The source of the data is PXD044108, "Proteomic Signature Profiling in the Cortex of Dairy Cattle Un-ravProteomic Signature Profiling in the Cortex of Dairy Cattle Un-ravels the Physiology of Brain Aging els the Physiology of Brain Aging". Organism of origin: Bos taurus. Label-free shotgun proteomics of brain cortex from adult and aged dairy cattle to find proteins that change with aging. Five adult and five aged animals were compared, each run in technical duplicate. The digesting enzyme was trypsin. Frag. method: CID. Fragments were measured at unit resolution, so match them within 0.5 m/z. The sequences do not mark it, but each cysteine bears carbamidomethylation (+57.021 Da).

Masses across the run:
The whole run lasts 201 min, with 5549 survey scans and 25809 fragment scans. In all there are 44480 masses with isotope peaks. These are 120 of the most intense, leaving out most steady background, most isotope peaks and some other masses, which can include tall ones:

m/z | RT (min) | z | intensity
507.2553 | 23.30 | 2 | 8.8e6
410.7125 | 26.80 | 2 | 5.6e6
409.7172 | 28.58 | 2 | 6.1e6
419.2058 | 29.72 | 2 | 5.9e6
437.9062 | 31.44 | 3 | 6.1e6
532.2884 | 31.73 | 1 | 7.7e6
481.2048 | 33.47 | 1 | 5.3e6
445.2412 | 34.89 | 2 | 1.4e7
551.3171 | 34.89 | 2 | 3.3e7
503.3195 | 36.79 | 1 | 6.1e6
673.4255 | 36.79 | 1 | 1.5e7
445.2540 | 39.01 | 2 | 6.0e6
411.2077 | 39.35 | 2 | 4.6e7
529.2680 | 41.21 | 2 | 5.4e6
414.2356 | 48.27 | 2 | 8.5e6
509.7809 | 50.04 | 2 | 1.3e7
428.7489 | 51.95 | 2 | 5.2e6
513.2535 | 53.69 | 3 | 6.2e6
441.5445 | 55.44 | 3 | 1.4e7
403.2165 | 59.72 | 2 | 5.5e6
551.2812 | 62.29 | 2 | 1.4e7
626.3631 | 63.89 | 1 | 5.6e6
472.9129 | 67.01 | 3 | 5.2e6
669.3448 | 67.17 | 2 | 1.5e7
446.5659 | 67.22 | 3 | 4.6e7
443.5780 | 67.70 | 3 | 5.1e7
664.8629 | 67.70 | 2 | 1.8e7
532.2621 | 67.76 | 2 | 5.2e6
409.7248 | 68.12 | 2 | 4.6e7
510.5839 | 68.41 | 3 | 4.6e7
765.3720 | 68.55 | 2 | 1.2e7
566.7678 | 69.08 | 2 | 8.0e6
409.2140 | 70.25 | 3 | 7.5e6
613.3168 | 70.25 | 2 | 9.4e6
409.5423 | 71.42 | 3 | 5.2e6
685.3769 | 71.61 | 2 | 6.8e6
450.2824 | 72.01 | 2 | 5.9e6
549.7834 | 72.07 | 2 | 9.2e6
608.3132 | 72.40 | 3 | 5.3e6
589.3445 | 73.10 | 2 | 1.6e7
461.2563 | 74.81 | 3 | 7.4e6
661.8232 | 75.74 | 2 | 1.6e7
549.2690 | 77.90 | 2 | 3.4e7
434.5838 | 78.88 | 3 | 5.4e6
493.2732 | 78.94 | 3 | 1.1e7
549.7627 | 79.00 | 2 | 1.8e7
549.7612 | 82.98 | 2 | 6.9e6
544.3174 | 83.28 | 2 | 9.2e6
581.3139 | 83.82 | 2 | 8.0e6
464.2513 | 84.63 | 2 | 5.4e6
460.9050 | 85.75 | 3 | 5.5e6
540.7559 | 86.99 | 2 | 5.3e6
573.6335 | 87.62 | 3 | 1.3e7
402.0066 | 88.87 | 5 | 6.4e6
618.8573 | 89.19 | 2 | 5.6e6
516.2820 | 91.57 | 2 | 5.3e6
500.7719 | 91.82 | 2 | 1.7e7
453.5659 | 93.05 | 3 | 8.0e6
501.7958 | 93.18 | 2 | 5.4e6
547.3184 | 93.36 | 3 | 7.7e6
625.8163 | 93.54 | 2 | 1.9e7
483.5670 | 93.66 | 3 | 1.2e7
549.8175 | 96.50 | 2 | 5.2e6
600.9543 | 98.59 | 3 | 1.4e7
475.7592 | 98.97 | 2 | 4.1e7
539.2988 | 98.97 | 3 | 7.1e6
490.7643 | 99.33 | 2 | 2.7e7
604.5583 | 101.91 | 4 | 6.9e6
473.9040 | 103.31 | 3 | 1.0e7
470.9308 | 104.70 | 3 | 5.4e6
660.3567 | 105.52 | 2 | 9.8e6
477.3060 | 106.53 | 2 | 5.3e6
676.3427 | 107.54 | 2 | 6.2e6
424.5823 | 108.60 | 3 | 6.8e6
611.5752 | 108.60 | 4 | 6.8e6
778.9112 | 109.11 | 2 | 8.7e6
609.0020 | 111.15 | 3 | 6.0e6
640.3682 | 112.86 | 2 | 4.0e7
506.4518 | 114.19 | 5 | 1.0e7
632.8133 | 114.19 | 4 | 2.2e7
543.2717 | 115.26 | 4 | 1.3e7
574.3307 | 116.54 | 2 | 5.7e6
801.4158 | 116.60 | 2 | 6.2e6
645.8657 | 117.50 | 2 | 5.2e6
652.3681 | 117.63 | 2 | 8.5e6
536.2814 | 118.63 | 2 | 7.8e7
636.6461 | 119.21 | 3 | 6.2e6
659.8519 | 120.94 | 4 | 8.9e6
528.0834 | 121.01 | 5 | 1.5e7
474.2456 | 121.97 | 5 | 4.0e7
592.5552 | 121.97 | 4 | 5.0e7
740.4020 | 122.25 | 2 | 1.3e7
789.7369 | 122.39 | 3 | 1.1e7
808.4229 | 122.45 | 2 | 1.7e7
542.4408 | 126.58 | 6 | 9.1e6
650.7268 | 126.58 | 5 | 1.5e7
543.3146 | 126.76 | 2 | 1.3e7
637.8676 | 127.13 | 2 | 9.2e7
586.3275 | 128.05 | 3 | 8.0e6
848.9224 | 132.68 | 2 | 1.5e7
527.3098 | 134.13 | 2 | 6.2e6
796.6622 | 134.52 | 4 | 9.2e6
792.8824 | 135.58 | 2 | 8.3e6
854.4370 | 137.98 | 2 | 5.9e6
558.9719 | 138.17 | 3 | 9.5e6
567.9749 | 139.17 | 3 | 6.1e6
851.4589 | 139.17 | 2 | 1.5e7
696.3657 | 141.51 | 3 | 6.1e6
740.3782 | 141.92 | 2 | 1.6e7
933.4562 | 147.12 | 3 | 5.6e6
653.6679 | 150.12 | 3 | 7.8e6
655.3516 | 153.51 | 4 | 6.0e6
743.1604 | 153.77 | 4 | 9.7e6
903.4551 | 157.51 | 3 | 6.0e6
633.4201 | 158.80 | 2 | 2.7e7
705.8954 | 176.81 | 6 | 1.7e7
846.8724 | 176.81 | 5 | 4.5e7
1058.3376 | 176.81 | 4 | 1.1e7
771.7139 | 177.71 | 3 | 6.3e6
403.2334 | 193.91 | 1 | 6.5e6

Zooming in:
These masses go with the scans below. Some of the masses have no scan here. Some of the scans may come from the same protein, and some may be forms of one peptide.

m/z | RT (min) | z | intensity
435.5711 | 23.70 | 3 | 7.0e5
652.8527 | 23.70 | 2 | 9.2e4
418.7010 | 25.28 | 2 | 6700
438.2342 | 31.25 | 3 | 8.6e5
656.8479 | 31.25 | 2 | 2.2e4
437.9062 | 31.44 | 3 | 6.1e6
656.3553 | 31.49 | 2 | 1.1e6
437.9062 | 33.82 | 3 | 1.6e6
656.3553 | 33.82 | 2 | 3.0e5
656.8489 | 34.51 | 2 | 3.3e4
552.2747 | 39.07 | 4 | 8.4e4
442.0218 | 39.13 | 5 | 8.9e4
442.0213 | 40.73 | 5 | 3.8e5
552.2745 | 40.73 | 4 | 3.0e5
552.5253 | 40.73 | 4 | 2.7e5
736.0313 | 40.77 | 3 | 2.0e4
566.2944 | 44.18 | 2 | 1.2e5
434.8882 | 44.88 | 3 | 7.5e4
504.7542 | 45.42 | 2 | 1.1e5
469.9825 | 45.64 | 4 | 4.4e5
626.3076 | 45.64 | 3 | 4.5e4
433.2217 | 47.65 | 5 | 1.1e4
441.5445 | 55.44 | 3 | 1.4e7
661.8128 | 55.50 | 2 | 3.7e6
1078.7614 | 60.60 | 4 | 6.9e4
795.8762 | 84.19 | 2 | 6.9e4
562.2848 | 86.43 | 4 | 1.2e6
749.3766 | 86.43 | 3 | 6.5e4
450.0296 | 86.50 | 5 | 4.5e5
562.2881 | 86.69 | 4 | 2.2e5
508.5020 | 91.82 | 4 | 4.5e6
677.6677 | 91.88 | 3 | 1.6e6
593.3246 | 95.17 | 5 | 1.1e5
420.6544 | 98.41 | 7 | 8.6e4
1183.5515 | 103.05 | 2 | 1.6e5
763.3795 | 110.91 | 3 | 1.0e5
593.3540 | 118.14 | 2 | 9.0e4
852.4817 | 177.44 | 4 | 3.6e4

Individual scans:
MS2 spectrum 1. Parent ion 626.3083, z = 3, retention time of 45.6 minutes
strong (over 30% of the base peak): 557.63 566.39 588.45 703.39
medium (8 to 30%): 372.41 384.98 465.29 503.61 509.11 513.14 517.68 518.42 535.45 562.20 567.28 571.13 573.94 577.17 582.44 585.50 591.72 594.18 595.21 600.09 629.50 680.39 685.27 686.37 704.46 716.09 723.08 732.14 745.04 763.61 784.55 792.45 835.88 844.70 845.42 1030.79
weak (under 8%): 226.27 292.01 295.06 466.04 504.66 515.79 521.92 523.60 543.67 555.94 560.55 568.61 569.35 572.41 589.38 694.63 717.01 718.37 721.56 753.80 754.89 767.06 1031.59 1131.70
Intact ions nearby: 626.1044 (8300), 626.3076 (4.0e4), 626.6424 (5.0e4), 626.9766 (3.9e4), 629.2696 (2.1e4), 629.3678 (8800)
Proposed peptide: DGHHAAR(+0.98)TTHYGSLPQK
Posterior probability: 0.90
Protein: Myelin basic protein (MBP, P02687)
Peaks accounted for: y(3) 372.41; y(5) 572.41; y(6) 629.50; y(7) 792.45; y(9) 1030.79; y(9)(2+) 515.79; y(10) 1131.70; y(10)(2+) 566.39; y(12)(2+) 680.39; y(13)(2+) 716.09; y(14)(2+) 784.55; y(14)(3+) 523.60; y(15)(3+) 569.35; y(16)(3+) 588.45; b(5) 518.42; b(10)(2+) 543.67; b(14)(2+) 753.80; y(10)-18(2+) 557.63; y(8)(2+) or b(13)(3+) 465.29; y(9) 13C 1031.59

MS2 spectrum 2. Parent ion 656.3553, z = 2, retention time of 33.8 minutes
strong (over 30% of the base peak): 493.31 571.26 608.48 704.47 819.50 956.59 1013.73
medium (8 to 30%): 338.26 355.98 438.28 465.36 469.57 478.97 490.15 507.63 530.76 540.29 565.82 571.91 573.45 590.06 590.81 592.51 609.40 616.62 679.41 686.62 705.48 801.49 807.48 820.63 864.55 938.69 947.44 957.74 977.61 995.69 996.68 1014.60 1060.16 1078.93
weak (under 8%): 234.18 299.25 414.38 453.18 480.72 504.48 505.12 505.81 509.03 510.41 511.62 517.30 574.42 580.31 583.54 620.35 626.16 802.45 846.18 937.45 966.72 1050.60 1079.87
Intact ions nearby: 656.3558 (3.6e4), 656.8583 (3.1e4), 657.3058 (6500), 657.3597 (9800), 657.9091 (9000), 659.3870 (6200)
Proposed peptide: GLKGHDAQGTLSK
Posterior probability: 0.99
Protein: Myelin basic protein (MBP, P02687)
Peaks accounted for: y(2) 234.18; y(7) 704.47; y(8) 819.50; y(9) 956.59; y(9)(2+) 478.97; y(10) 1013.73; y(11)(2+) 571.26; b(3) 299.25; b(5) 493.31; b(6) 608.48; b(7) 679.41; b(8) 807.48; b(9) 864.55; y(8)-18 801.49; b(4)-18 338.26; a(5) 465.36; a(6) 580.31; a(11) 1050.60; b(6) 13C 609.40; y(7) 13C 705.48; y(8) 13C 820.63; y(9) 13C 957.74; y(10) 13C 1014.60

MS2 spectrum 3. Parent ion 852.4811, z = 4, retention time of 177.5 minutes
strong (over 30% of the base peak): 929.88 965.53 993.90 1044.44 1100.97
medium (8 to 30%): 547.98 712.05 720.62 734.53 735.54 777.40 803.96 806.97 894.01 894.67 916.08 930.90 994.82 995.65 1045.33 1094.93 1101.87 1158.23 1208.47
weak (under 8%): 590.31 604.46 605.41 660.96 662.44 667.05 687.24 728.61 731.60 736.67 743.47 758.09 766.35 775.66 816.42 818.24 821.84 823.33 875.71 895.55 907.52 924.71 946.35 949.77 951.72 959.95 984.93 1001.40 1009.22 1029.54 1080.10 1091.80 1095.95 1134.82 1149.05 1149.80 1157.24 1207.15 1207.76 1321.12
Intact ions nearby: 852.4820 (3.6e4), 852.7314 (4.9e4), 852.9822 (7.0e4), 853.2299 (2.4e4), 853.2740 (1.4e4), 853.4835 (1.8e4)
Proposed peptide: AVLSKEYGFVILTGAASFLMVTHLAINVSKAR
Posterior probability: 0.90
Protein: Glutathione S-transferase 3, mitochondrial (MGST3, Q3T100)
Peaks accounted for: y(13)(2+) 720.62; y(16)(2+) 894.01; y(17)(2+) 929.88; y(18)(2+) 965.53; y(19)(2+) 993.90; y(20)(2+) 1044.44; y(21)(2+) 1100.97; y(22)(2+) 1157.24; b(10)(2+) 547.98; b(11) 1207.76

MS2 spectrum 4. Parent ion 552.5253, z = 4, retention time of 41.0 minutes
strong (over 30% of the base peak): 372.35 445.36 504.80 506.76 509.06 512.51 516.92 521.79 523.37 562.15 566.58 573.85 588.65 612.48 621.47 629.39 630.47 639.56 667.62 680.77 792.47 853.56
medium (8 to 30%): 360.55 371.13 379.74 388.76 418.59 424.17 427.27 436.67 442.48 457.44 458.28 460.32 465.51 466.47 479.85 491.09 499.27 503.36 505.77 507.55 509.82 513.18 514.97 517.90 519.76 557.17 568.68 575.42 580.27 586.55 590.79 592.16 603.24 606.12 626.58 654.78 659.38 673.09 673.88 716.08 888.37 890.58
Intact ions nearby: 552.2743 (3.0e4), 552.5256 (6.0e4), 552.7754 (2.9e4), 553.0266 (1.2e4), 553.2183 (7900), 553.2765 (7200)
Proposed peptide: GSGKDGHHAARTTHYGSLPQK isolated at M+2
Posterior probability: 0.85
Protein: Myelin basic protein (MBP, P02687)
Peaks accounted for: y(3) 372.35; y(6) 629.39; y(7) 792.47; y(10)(2+) 566.58; y(14)(3+) 523.37; b(5) 445.36; b(8)(2+) 388.76; b(12)(2+) 588.65; b(5)-18 427.27

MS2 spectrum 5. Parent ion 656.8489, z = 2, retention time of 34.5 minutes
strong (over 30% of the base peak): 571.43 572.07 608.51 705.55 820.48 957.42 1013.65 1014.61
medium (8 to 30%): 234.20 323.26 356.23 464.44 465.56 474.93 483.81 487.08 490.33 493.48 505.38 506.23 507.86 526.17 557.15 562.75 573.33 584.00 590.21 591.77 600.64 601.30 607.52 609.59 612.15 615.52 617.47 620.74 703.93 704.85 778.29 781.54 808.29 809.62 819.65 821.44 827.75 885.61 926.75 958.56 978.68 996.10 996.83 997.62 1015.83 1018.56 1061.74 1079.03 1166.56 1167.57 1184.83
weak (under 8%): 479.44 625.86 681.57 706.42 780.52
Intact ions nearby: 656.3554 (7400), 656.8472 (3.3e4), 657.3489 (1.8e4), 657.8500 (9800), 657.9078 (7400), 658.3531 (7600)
Relative to scan 2, the neutral mass is about 0.99 Da heavier. The peaks in common include scan 2's b(5), b(6), y(2) and y(9)(2+).
Proposed peptide: GLKGHDAQ(+0.98)GTLSK
Posterior probability: 0.95
Protein: Myelin basic protein (MBP, P02687)
Peaks accounted for: y(2) 234.20; y(5) 505.38; y(7) 705.55; y(8) 820.48; y(9) 957.42; y(9)(2+) 479.44; y(10) 1014.61; y(10)(2+) 507.86; y(11)(2+) 572.07; b(4) 356.23; b(5) 493.48; b(6) 608.51; b(12) 1166.56; y(6)-17 617.47; b(11)-18 1061.74; a(8) 780.52; y(5) 13C 506.23; b(6) 13C 609.59; y(7) 13C 706.42; y(8) 13C 821.44; y(9) 13C 958.56

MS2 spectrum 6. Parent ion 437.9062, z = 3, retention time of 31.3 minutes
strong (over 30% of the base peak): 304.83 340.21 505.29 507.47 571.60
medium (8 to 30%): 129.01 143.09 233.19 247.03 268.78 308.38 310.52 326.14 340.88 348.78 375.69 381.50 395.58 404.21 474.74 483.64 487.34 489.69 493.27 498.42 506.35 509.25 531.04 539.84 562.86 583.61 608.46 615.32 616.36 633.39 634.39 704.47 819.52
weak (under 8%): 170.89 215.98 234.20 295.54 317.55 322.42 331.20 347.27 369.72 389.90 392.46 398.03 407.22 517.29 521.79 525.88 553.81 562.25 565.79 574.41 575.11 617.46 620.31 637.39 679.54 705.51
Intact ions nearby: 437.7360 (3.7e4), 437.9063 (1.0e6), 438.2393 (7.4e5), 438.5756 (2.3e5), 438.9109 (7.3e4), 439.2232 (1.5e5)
Same neutral mass as scan 2, in a different charge state, but 2 min earlier. The peaks in common include scan 2's b(5), b(6), b(7), y(7), y(8) and y(11)(2+).
Proposed peptide: GLKGHDAQGTLSK
Posterior probability: 0.99
Protein: Myelin basic protein (MBP, P02687)
Peaks accounted for: y(3) 347.27; y(5) 505.29; y(6) 633.39; y(7) 704.47; y(8) 819.52; y(10)(2+) 507.47; y(11)(2+) 571.60; y(11)(3+) 381.50; b(5) 493.27; b(6) 608.46; b(6)(2+) 304.83; b(7) 679.54; b(7)(2+) 340.21; b(8)(2+) 404.21; b(10)(2+) 483.64; b(11)(2+) 539.84; b(12)(2+) 583.61; y(1)-18 129.01; y(5)-18 487.34; b(11)-18(2+) 531.04; a(2) 143.09; y(5) 13C 506.35; y(6) 13C 634.39; y(7) 13C 705.51

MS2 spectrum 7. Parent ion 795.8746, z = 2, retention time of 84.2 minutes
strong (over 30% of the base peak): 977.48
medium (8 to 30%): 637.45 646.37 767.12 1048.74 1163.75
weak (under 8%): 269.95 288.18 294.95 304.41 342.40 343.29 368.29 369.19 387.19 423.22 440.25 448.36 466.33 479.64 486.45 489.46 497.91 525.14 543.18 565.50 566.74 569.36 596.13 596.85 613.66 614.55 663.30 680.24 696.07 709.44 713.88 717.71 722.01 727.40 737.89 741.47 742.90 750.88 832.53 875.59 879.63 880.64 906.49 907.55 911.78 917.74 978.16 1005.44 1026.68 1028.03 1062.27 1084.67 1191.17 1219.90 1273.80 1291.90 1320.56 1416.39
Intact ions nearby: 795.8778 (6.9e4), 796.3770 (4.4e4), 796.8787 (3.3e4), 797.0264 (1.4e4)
Proposed peptide: SLVQDAPLSDCTER
Posterior probability: 0.99
Protein: Alpha-adducin (ADD1, A0A3Q1MTX3)
Peaks accounted for: y(2) 304.41; y(4) 565.50; y(7) 880.64; y(8) 977.48; y(9) 1048.74; y(9)(2+) 525.14; y(10) 1163.75; y(11) 1291.90; y(11)(2+) 646.37; y(12)(2+) 696.07; b(6) 614.55; b(9) 911.78; b(10) 1026.68; y(11)-18 1273.80; y(11)-18(2+) 637.45

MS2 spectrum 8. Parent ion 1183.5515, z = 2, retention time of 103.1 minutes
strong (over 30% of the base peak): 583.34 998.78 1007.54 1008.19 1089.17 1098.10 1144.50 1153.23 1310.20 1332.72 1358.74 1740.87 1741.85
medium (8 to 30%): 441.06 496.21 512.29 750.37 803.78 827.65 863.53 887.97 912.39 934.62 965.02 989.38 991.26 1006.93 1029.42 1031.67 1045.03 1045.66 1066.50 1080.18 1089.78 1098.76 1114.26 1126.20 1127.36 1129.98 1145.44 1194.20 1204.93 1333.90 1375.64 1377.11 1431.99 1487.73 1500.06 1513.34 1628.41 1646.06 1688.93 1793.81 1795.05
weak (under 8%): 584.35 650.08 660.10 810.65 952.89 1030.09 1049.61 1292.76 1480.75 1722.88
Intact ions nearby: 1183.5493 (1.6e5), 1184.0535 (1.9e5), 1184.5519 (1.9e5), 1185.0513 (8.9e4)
Proposed peptide: unassigned

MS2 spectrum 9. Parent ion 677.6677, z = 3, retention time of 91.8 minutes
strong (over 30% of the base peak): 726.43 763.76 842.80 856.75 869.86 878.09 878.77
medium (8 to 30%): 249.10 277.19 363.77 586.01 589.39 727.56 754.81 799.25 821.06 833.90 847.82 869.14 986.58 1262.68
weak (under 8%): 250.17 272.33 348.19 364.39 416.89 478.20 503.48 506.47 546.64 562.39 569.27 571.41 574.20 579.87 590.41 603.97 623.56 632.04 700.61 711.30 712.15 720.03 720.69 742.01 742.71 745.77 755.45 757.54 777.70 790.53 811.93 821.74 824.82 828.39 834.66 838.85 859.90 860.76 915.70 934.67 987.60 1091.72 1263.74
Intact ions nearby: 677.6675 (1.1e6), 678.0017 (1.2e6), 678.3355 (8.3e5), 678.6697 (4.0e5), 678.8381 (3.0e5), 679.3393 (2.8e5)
Proposed peptide: YLASASTMDHAR(+0.98)HGFLPR
Posterior probability: 0.90
Protein: Myelin basic protein (MBP, P02687)
Peaks accounted for: y(2) 272.33; y(5) 589.39; y(6) 726.43; y(6)(2+) 363.77; y(9) 1091.72; y(10)(2+) 603.97; y(12)(2+) 720.03; y(13)(2+) 763.76; y(14)(2+) 799.25; y(15)(2+) 842.80; y(16)(2+) 878.09; y(16)(3+) 586.01; y(17)(2+) 934.67; b(2) 277.19; b(3) 348.19; b(5) 506.47; y(5)-18 571.41; y(16)-18(2+) 869.14; a(2) 249.10; y(13)-18(2+) or y(13)-17(2+) 754.81; y(5) 13C 590.41; y(6) 13C 727.56

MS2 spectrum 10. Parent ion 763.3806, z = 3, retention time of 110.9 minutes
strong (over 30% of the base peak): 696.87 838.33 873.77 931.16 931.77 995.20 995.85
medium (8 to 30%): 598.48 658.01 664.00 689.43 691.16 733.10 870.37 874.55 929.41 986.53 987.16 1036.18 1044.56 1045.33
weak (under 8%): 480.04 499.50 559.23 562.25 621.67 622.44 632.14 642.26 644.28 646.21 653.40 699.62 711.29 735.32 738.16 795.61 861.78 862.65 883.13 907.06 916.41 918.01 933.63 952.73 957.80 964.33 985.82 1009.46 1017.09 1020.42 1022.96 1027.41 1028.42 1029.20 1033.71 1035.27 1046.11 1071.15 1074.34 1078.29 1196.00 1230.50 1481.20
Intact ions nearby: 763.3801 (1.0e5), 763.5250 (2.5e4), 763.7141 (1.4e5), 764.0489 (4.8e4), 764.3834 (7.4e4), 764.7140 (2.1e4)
Compared with scan 7, this peptide measures about 697.39 Da heavier. Moved by the same mass, divided by the ion's charge: scan 7's y(9)(2+) to 873.77 (y(15)(2+) here), y(11)(2+) to 995.20 (y(17)(2+) here), y(12)(2+) to 1044.56 (y(18)(2+) here).
Proposed peptide: SLVQDAPLSDCTERIEGLER
Posterior probability: 0.90
Protein: Alpha-adducin (ADD1, A0A3Q1MTX3)
Peaks accounted for: y(11)(2+) 689.43; y(12)(2+) 733.10; y(14)(2+) 838.33; y(15)(2+) 873.77; y(16)(2+) 931.16; y(17)(2+) 995.20; y(17)(3+) 664.00; y(18)(2+) 1044.56; y(18)(3+) 696.87; b(7) 711.29; b(12)(2+) 644.28; y(17)-18(3+) or y(17)-17(3+) 658.01

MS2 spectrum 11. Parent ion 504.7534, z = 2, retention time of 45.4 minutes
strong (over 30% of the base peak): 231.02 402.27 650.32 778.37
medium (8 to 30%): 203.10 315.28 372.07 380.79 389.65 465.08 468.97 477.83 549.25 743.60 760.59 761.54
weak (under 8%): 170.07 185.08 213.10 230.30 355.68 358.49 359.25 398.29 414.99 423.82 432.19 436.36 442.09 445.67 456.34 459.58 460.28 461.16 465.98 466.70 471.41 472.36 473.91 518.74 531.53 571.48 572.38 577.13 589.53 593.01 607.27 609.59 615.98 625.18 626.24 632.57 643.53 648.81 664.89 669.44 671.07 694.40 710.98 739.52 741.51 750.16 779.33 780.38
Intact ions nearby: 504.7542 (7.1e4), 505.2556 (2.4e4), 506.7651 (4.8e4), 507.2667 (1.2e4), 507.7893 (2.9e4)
Proposed peptide: TEQTFSPAK
Posterior probability: 0.99
Protein: Alpha-adducin (ADD1, A0A3Q1MTX3)
Peaks accounted for: y(3) 315.28; y(4) 402.27; y(5) 549.25; y(6) 650.32; y(7) 778.37; y(7)(2+) 389.65; b(2) 231.02; b(4) 460.28; b(5) 607.27; b(6) 694.40; y(7)-18(2+) 380.79; b(2)-18 213.10; b(4)-18 442.09; a(2) 203.10; y(7) 13C 779.33

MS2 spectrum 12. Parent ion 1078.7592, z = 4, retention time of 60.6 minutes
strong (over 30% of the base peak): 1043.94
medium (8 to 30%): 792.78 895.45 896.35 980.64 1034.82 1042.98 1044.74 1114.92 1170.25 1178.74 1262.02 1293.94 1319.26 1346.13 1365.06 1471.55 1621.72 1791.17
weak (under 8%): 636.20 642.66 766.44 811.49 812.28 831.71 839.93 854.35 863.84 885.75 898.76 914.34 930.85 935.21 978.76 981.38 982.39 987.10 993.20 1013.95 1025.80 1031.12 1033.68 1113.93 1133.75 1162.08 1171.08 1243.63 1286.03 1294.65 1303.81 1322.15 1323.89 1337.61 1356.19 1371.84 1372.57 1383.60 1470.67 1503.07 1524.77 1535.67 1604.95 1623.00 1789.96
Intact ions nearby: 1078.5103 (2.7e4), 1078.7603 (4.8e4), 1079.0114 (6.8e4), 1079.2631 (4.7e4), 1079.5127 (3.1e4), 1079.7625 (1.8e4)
Proposed peptide: not identified

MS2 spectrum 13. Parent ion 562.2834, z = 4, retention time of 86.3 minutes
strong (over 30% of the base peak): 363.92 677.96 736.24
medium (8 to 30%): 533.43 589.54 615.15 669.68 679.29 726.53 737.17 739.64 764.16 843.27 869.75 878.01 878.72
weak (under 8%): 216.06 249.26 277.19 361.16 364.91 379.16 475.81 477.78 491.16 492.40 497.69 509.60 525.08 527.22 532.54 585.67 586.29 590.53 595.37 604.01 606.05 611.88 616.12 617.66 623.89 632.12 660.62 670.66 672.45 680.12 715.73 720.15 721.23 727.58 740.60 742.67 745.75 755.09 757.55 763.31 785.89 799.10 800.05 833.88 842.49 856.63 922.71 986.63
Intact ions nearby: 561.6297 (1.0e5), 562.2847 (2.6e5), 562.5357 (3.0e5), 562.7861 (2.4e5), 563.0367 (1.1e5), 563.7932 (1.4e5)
Against scan 9, the neutral mass is about 215.12 Da heavier. The peaks in common include scan 9's y(5), y(6), y(6)(2+), y(10)(2+), y(14)(2+), y(15)(2+) and y(16)(2+). Moved by the same mass: that scan's b(2) to 492.40 (b(4) here).
Proposed peptide: SKYLASASTMDHAR(+0.98)HGFLPR
Posterior probability: 0.90
Protein: Myelin basic protein (MBP, P02687)
Peaks accounted for: y(4) 532.54; y(5) 589.54; y(6) 726.53; y(6)(2+) 363.92; y(10)(2+) 604.01; y(11)(2+) 669.68; y(14)(2+) 799.10; y(15)(2+) 842.49; y(16)(2+) 878.01; y(18)(3+) 677.96; b(3) 379.16; b(4) 492.40; y(5) 13C 590.53; y(6) 13C 727.58

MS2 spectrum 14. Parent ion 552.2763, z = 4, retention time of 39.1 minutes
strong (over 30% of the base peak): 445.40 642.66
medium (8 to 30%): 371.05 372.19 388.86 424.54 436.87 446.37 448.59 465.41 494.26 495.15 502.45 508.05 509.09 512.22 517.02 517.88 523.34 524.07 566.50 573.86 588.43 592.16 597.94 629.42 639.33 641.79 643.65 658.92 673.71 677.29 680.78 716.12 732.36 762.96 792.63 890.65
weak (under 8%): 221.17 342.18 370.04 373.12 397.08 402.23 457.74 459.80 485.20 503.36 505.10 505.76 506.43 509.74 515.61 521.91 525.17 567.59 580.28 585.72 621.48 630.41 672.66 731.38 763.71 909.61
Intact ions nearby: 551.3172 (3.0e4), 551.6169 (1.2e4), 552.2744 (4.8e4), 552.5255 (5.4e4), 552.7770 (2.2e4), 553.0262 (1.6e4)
Relative to scan 1, the neutral mass is about 329.17 Da heavier. The peaks in common include scan 1's y(3), y(6), y(7), y(10)(2+), y(12)(2+) and y(13)(2+).
Proposed peptide: GSGKDGHHAAR(+0.98)TTHYGSLPQK
Posterior probability: 0.85
Protein: Myelin basic protein (MBP, P02687)
Peaks accounted for: y(3) 372.19; y(6) 629.42; y(7) 792.63; y(8)(2+) 465.41; y(10)(2+) 566.50; y(12)(2+) 680.78; y(13)(2+) 716.12; b(5) 445.40; b(6) 502.45; b(8)(2+) 388.86; b(10)(2+) 459.80; b(7)-18 621.48; b(9)(2+) or y(11)-18(3+) 424.54; b(7) or b(13)(2+) 639.33; b(5) 13C 446.37; y(6) 13C 630.41

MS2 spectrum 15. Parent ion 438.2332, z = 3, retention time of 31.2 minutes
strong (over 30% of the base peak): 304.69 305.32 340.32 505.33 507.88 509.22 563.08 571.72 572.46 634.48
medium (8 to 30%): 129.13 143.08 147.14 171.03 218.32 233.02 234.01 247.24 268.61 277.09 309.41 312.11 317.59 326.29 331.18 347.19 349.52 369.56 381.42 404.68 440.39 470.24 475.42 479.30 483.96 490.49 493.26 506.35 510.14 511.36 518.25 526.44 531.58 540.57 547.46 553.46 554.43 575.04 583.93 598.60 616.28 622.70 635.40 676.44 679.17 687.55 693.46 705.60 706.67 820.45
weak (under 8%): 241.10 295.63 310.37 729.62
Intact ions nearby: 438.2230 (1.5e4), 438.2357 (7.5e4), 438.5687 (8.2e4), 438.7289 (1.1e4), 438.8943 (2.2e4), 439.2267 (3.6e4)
Same neutral mass as scan 5, in a different charge state, but 3 min earlier. Recurring here: that scan's b(5), y(5), y(7), y(8), y(9)(2+), y(10)(2+) and y(11)(2+).
Proposed peptide: GLKGHDAQ(+0.98)GTLSK
Posterior probability: 0.99
Protein: Myelin basic protein (MBP, P02687)
Peaks accounted for: y(1) 147.14; y(3) 347.19; y(5) 505.33; y(6) 634.48; y(7) 705.60; y(8) 820.45; y(9)(2+) 479.30; y(10)(2+) 507.88; y(11)(2+) 571.72; b(2) 171.03; b(5) 493.26; b(5)(2+) 247.24; b(6)(2+) 304.69; b(7)(2+) 340.32; b(8)(2+) 404.68; b(10)(2+) 483.96; b(11)(2+) 540.57; b(12)(2+) 583.93; y(1)-18 129.13; b(6)-18(2+) 295.63; a(2) 143.08; y(5) 13C 506.35; y(6) 13C 635.40

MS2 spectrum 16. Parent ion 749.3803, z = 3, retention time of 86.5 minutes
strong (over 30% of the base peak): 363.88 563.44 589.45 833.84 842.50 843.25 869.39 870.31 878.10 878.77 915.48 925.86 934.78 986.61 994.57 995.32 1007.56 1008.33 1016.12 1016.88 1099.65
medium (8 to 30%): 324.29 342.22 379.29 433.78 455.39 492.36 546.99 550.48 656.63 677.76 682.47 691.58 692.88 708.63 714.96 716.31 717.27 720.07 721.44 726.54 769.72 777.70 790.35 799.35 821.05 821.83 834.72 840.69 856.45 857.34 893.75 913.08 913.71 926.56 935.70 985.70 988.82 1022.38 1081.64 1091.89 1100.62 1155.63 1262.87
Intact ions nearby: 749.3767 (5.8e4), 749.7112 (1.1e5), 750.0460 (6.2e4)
The same neutral mass as scan 13, at another charge and at about the same time. Recurring here: scan 13's b(3), b(4), y(5), y(6), y(6)(2+), y(14)(2+), y(15)(2+) and y(16)(2+).
Proposed peptide: SKYLASASTMDHAR(+0.98)HGFLPR
Posterior probability: 0.85
Protein: Myelin basic protein (MBP, P02687)
Peaks accounted for: y(5) 589.45; y(6) 726.54; y(6)(2+) 363.88; y(9) 1091.89; y(12)(2+) 720.07; y(14)(2+) 799.35; y(15)(2+) 842.50; y(16)(2+) 878.10; y(17)(2+) 934.78; y(18)(2+) 1016.12; b(3) 379.29; b(4) 492.36; b(5) 563.44; b(7) 721.44; b(11) 1155.63; b(13)(2+) 682.47; b(19)(3+) 691.58; b(9)(2+) or b(13)(3+) 455.39

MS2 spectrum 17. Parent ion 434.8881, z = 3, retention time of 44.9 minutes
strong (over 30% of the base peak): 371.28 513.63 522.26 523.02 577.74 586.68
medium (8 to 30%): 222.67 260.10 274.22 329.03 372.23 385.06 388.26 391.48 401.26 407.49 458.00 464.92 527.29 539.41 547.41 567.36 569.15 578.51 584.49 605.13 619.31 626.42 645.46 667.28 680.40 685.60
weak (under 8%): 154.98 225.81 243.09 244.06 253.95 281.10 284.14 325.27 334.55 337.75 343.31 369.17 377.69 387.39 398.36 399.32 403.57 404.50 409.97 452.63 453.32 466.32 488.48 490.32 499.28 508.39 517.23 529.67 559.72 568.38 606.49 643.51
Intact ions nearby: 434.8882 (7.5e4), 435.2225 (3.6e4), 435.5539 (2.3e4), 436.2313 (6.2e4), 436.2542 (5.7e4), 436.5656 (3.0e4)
Proposed peptide: MQDDKTGGVPVR
Posterior probability: 0.99
Protein: Regulator of G protein signaling 6 (RGS6, A0A3Q1LTJ9)
Peaks accounted for: y(2) 274.22; y(3) 371.28; y(5) 527.29; y(6) 584.49; y(7) 685.60; y(8)(2+) 407.49; y(9)(2+) 464.92; y(10)(2+) 522.26; y(11)(2+) 586.68; y(11)(3+) 391.48; b(2) 260.10; b(4) 490.32; b(2)-17 243.09; y(3) 13C 372.23

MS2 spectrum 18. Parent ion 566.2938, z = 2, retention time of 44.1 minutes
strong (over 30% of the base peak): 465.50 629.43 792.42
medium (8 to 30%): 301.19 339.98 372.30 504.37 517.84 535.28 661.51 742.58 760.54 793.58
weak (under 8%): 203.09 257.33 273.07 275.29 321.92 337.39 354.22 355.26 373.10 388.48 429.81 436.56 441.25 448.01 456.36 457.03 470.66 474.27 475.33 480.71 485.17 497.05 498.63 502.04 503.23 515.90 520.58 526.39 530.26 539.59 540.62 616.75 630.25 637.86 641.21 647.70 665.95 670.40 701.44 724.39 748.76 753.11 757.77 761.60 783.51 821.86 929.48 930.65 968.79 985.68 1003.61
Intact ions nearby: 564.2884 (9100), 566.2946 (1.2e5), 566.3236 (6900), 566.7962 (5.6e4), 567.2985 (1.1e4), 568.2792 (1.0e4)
Against scan 1, this peptide measures about 745.33 Da lighter. Shared peaks include that scan's y(3), y(6) and y(7).
Proposed peptide: TTHYGSLPQK
Posterior probability: 0.99
Protein: Myelin basic protein (MBP, P02687)
Peaks accounted for: y(2) 275.29; y(3) 372.30; y(6) 629.43; y(7) 792.42; y(8) 929.48; y(8)(2+) 465.50; b(2) 203.09; b(3) 339.98; b(4) 503.23; b(7) 760.54; y(3)-18 354.22; y(3)-17 355.26; y(3) 13C 373.10; y(6) 13C 630.25; b(7) 13C 761.60; y(7) 13C 793.58

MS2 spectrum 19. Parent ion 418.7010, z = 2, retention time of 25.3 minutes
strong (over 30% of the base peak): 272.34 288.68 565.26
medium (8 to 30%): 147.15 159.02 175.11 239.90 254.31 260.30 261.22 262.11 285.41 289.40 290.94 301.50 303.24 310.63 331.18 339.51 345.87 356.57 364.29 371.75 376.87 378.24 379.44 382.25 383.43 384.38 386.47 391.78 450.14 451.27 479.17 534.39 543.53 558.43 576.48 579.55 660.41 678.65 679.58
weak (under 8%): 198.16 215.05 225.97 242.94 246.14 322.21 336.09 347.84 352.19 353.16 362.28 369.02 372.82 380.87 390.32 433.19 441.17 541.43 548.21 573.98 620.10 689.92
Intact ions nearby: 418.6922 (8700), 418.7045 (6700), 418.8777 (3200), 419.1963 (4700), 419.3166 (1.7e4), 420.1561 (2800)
Proposed peptide: TGLNSGCK
Posterior probability: 0.95
Protein: Glutathione S-transferase 3, mitochondrial (MGST3, Q3T100)
Peaks accounted for: y(1) 147.15; y(3) 364.29; y(4) 451.27; y(5) 565.26; b(2) 159.02; b(3) 272.34; b(4) 386.47; y(4)-18 433.19; b(3)-18 254.31

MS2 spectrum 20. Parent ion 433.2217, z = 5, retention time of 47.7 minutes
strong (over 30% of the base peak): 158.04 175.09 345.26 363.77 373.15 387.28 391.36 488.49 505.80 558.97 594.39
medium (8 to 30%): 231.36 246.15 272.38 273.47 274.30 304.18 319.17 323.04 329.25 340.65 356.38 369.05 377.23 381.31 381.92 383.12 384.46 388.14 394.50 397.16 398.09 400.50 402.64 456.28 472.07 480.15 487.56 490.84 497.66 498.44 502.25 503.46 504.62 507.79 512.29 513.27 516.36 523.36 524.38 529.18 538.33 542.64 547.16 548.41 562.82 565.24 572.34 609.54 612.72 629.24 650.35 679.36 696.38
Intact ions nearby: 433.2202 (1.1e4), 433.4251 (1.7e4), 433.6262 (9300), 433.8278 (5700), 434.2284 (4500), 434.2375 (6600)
Proposed peptide: RPSQRSKYLASASTMDHAR
Posterior probability: 0.90
Protein: Myelin basic protein (MBP, P02687)
Peaks accounted for: y(1) 175.09; y(2) 246.15; y(3) 383.12; y(5) 629.24; y(9)(2+) 488.49; y(11)(3+) 387.28; b(9)(2+) 558.97; b(9)(3+) 373.15; b(10)(2+) 594.39

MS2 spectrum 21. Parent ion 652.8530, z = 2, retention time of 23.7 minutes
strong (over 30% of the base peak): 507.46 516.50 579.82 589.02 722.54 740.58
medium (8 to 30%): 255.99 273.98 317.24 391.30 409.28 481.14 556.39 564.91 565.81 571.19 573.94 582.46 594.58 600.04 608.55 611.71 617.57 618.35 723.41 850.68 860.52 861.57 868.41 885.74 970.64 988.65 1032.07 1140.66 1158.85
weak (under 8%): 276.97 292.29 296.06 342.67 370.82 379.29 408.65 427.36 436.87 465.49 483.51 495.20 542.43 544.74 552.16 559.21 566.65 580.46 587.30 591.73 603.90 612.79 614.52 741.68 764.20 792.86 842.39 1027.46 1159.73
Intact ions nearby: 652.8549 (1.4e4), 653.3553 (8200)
Proposed peptide: ASDYKSAHKGLK
Posterior probability: 0.99
Protein: Myelin basic protein (MBP, P02687)
Peaks accounted for: y(3) 317.24; y(5) 582.46; y(7) 740.58; y(7)(2+) 370.82; y(8) 868.41; y(9)(2+) 516.50; y(10)(2+) 573.94; y(11)(2+) 617.57; b(3) 273.98; b(8) 860.52; b(9) 988.65; b(11) 1158.85; b(11)(2+) 579.82; y(4)-18 427.36; y(8)-18 850.68; y(9)-18(2+) 507.46; y(11)-18(2+) 608.55; b(8)-18 842.39; b(9)-18 970.64; b(10)-18 1027.46; b(11)-18 1140.66; a(4) 409.28; y(7) 13C 741.68; b(8) 13C 861.57; b(11) 13C 1159.73

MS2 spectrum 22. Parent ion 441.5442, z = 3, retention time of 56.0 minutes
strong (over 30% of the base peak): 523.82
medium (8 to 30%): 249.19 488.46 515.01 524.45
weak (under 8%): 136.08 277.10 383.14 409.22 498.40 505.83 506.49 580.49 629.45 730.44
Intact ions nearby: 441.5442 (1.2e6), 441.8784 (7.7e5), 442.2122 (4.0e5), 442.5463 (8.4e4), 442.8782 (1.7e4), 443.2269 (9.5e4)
Compared with scan 9, the neutral mass is about 708.37 Da lighter. Recurring here: scan 9's b(2). Shifted by that mass, divided by the ion's charge: scan 9's y(13)(2+) to 409.22 (y(7)(2+) here), y(15)(2+) to 488.46 (y(9)(2+) here), y(16)(2+) to 523.82 (y(10)(2+) here), y(17)(2+) to 580.49 (y(11)(2+) here).
Proposed peptide: YLASASTMDHAR
Posterior probability: 0.99
Protein: Myelin basic protein (MBP, P02687)
Peaks accounted for: y(4) 498.40; y(5) 629.45; y(6) 730.44; y(7)(2+) 409.22; y(9)(2+) 488.46; y(10)(2+) 523.82; y(11)(2+) 580.49; b(2) 277.10; y(10)-18(2+) 515.01; a(2) 249.19

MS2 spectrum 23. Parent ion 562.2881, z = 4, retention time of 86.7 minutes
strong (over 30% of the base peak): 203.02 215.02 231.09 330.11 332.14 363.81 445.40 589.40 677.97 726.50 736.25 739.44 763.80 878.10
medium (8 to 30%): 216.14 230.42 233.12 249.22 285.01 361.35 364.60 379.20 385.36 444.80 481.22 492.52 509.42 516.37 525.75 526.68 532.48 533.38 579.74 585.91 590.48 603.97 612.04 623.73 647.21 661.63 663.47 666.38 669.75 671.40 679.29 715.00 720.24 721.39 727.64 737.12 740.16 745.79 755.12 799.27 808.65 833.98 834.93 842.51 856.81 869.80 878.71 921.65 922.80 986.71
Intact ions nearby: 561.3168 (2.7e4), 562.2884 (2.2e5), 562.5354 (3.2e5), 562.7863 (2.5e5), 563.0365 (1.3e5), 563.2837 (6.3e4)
Same neutral mass as scan 16, in a different charge state and at about the same time. Shared peaks include scan 16's b(4), y(5), y(6), y(6)(2+), y(12)(2+), y(14)(2+), y(15)(2+) and y(16)(2+).
Proposed peptide: SKYLASASTMDHAR(+0.98)HGFLPR
Posterior probability: 0.90
Protein: Myelin basic protein (MBP, P02687)
Peaks accounted for: y(3) 385.36; y(4) 532.48; y(5) 589.40; y(6) 726.50; y(6)(2+) 363.81; y(10)(2+) 603.97; y(11)(2+) 669.75; y(12)(2+) 720.24; y(13)(2+) 763.80; y(14)(2+) 799.27; y(15)(2+) 842.51; y(16)(2+) 878.10; y(16)(3+) 585.91; y(18)(3+) 677.97; b(3) 379.20; b(4) 492.52; b(8) 808.65; b(12)(2+) 647.21; b(7)(2+) or b(3)-18 361.35; y(4) 13C 533.38; y(5) 13C 590.48; y(6) 13C 727.64

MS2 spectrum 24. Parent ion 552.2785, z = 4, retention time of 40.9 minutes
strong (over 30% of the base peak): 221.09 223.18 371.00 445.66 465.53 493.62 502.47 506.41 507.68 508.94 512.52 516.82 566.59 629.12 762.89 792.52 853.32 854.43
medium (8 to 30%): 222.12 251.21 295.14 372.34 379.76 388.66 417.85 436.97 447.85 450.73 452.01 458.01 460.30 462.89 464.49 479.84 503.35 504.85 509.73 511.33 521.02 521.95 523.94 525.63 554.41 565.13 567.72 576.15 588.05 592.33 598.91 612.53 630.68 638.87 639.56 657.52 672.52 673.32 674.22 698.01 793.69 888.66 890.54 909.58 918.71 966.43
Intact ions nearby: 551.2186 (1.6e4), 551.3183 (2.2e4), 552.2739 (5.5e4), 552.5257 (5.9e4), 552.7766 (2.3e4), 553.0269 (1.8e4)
Proposed peptide: GSGKDGHHAARTTHYGSLPQK isolated at M+1
Posterior probability: 0.99
Protein: Myelin basic protein (MBP, P02687)
Peaks accounted for: y(3) 372.34; y(7) 792.52; y(8)(2+) 465.53; y(10)(2+) 566.59; b(5)(2+) 223.18; b(6) 502.47; b(13)(2+) 638.87; b(19)(2+) 966.43; y(5)-18 554.41; y(7) 13C 793.69

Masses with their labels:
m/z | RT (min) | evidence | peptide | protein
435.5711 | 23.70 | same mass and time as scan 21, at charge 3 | ASDYKSAHKGLK | MBP
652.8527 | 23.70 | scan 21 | ASDYKSAHKGLK | MBP
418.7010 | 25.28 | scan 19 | TGLNSGCK | MGST3
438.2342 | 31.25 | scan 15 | GLKGHDAQ(+0.98)GTLSK | MBP
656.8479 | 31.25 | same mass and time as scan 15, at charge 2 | GLKGHDAQ(+0.98)GTLSK | MBP
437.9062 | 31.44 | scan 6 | GLKGHDAQGTLSK | MBP
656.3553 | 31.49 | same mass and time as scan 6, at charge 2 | GLKGHDAQGTLSK | MBP
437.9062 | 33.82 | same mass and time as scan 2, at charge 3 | GLKGHDAQGTLSK | MBP
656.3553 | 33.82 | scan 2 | GLKGHDAQGTLSK | MBP
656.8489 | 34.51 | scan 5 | GLKGHDAQ(+0.98)GTLSK | MBP
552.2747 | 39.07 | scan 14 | GSGKDGHHAAR(+0.98)TTHYGSLPQK | MBP
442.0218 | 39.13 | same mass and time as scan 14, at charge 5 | GSGKDGHHAAR(+0.98)TTHYGSLPQK | MBP
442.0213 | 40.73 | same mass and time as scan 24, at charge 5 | GSGKDGHHAARTTHYGSLPQK isolated at M+1 | MBP
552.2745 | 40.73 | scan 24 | GSGKDGHHAARTTHYGSLPQK isolated at M+1 | MBP
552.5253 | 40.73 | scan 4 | GSGKDGHHAARTTHYGSLPQK isolated at M+2 | MBP
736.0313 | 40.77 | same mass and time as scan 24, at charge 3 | GSGKDGHHAARTTHYGSLPQK isolated at M+1 | MBP
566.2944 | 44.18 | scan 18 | TTHYGSLPQK | MBP
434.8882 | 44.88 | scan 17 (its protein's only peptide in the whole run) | MQDDKTGGVPVR | RGS6 (rests on one peptide)
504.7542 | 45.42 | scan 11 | TEQTFSPAK | ADD1
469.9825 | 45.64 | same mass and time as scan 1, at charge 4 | DGHHAAR(+0.98)TTHYGSLPQK | MBP
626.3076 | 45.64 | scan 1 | DGHHAAR(+0.98)TTHYGSLPQK | MBP
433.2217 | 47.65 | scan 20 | RPSQRSKYLASASTMDHAR | MBP
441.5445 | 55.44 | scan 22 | YLASASTMDHAR | MBP
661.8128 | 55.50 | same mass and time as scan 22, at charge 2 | YLASASTMDHAR | MBP
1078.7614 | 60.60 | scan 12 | no label | -
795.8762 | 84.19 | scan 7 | SLVQDAPLSDCTER | ADD1
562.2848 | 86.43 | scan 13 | SKYLASASTMDHAR(+0.98)HGFLPR | MBP
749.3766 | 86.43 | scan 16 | SKYLASASTMDHAR(+0.98)HGFLPR | MBP
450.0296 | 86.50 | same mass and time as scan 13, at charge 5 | SKYLASASTMDHAR(+0.98)HGFLPR | MBP
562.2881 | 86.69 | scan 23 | SKYLASASTMDHAR(+0.98)HGFLPR | MBP
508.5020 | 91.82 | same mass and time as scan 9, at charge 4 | YLASASTMDHAR(+0.98)HGFLPR | MBP
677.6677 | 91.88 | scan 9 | YLASASTMDHAR(+0.98)HGFLPR | MBP
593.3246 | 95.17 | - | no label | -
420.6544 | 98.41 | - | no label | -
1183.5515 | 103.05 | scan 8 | no label | -
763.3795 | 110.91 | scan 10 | SLVQDAPLSDCTERIEGLER | ADD1
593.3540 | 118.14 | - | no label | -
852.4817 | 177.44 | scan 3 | AVLSKEYGFVILTGAASFLMVTHLAINVSKAR | MGST3

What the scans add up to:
- Scans 1, 2, 4, 5, 6, 9, 13, 14, 15, 16, 18, 20, 21, 22, 23 and 24: 9 peptides of Myelin basic protein (MBP, P02687). These scans cover residues 5-29, 53-73 and 130-151 of its 169 residues.
- Scans 3 and 19: 2 peptides of Glutathione S-transferase 3, mitochondrial (MGST3, Q3T100). These scans cover residues 2-33 and 142-149 of its 152 residues.
- Scans 7, 10 and 11: 3 peptides of Alpha-adducin (ADD1, A0A3Q1MTX3). These scans cover residues 532-560 of its 769 residues.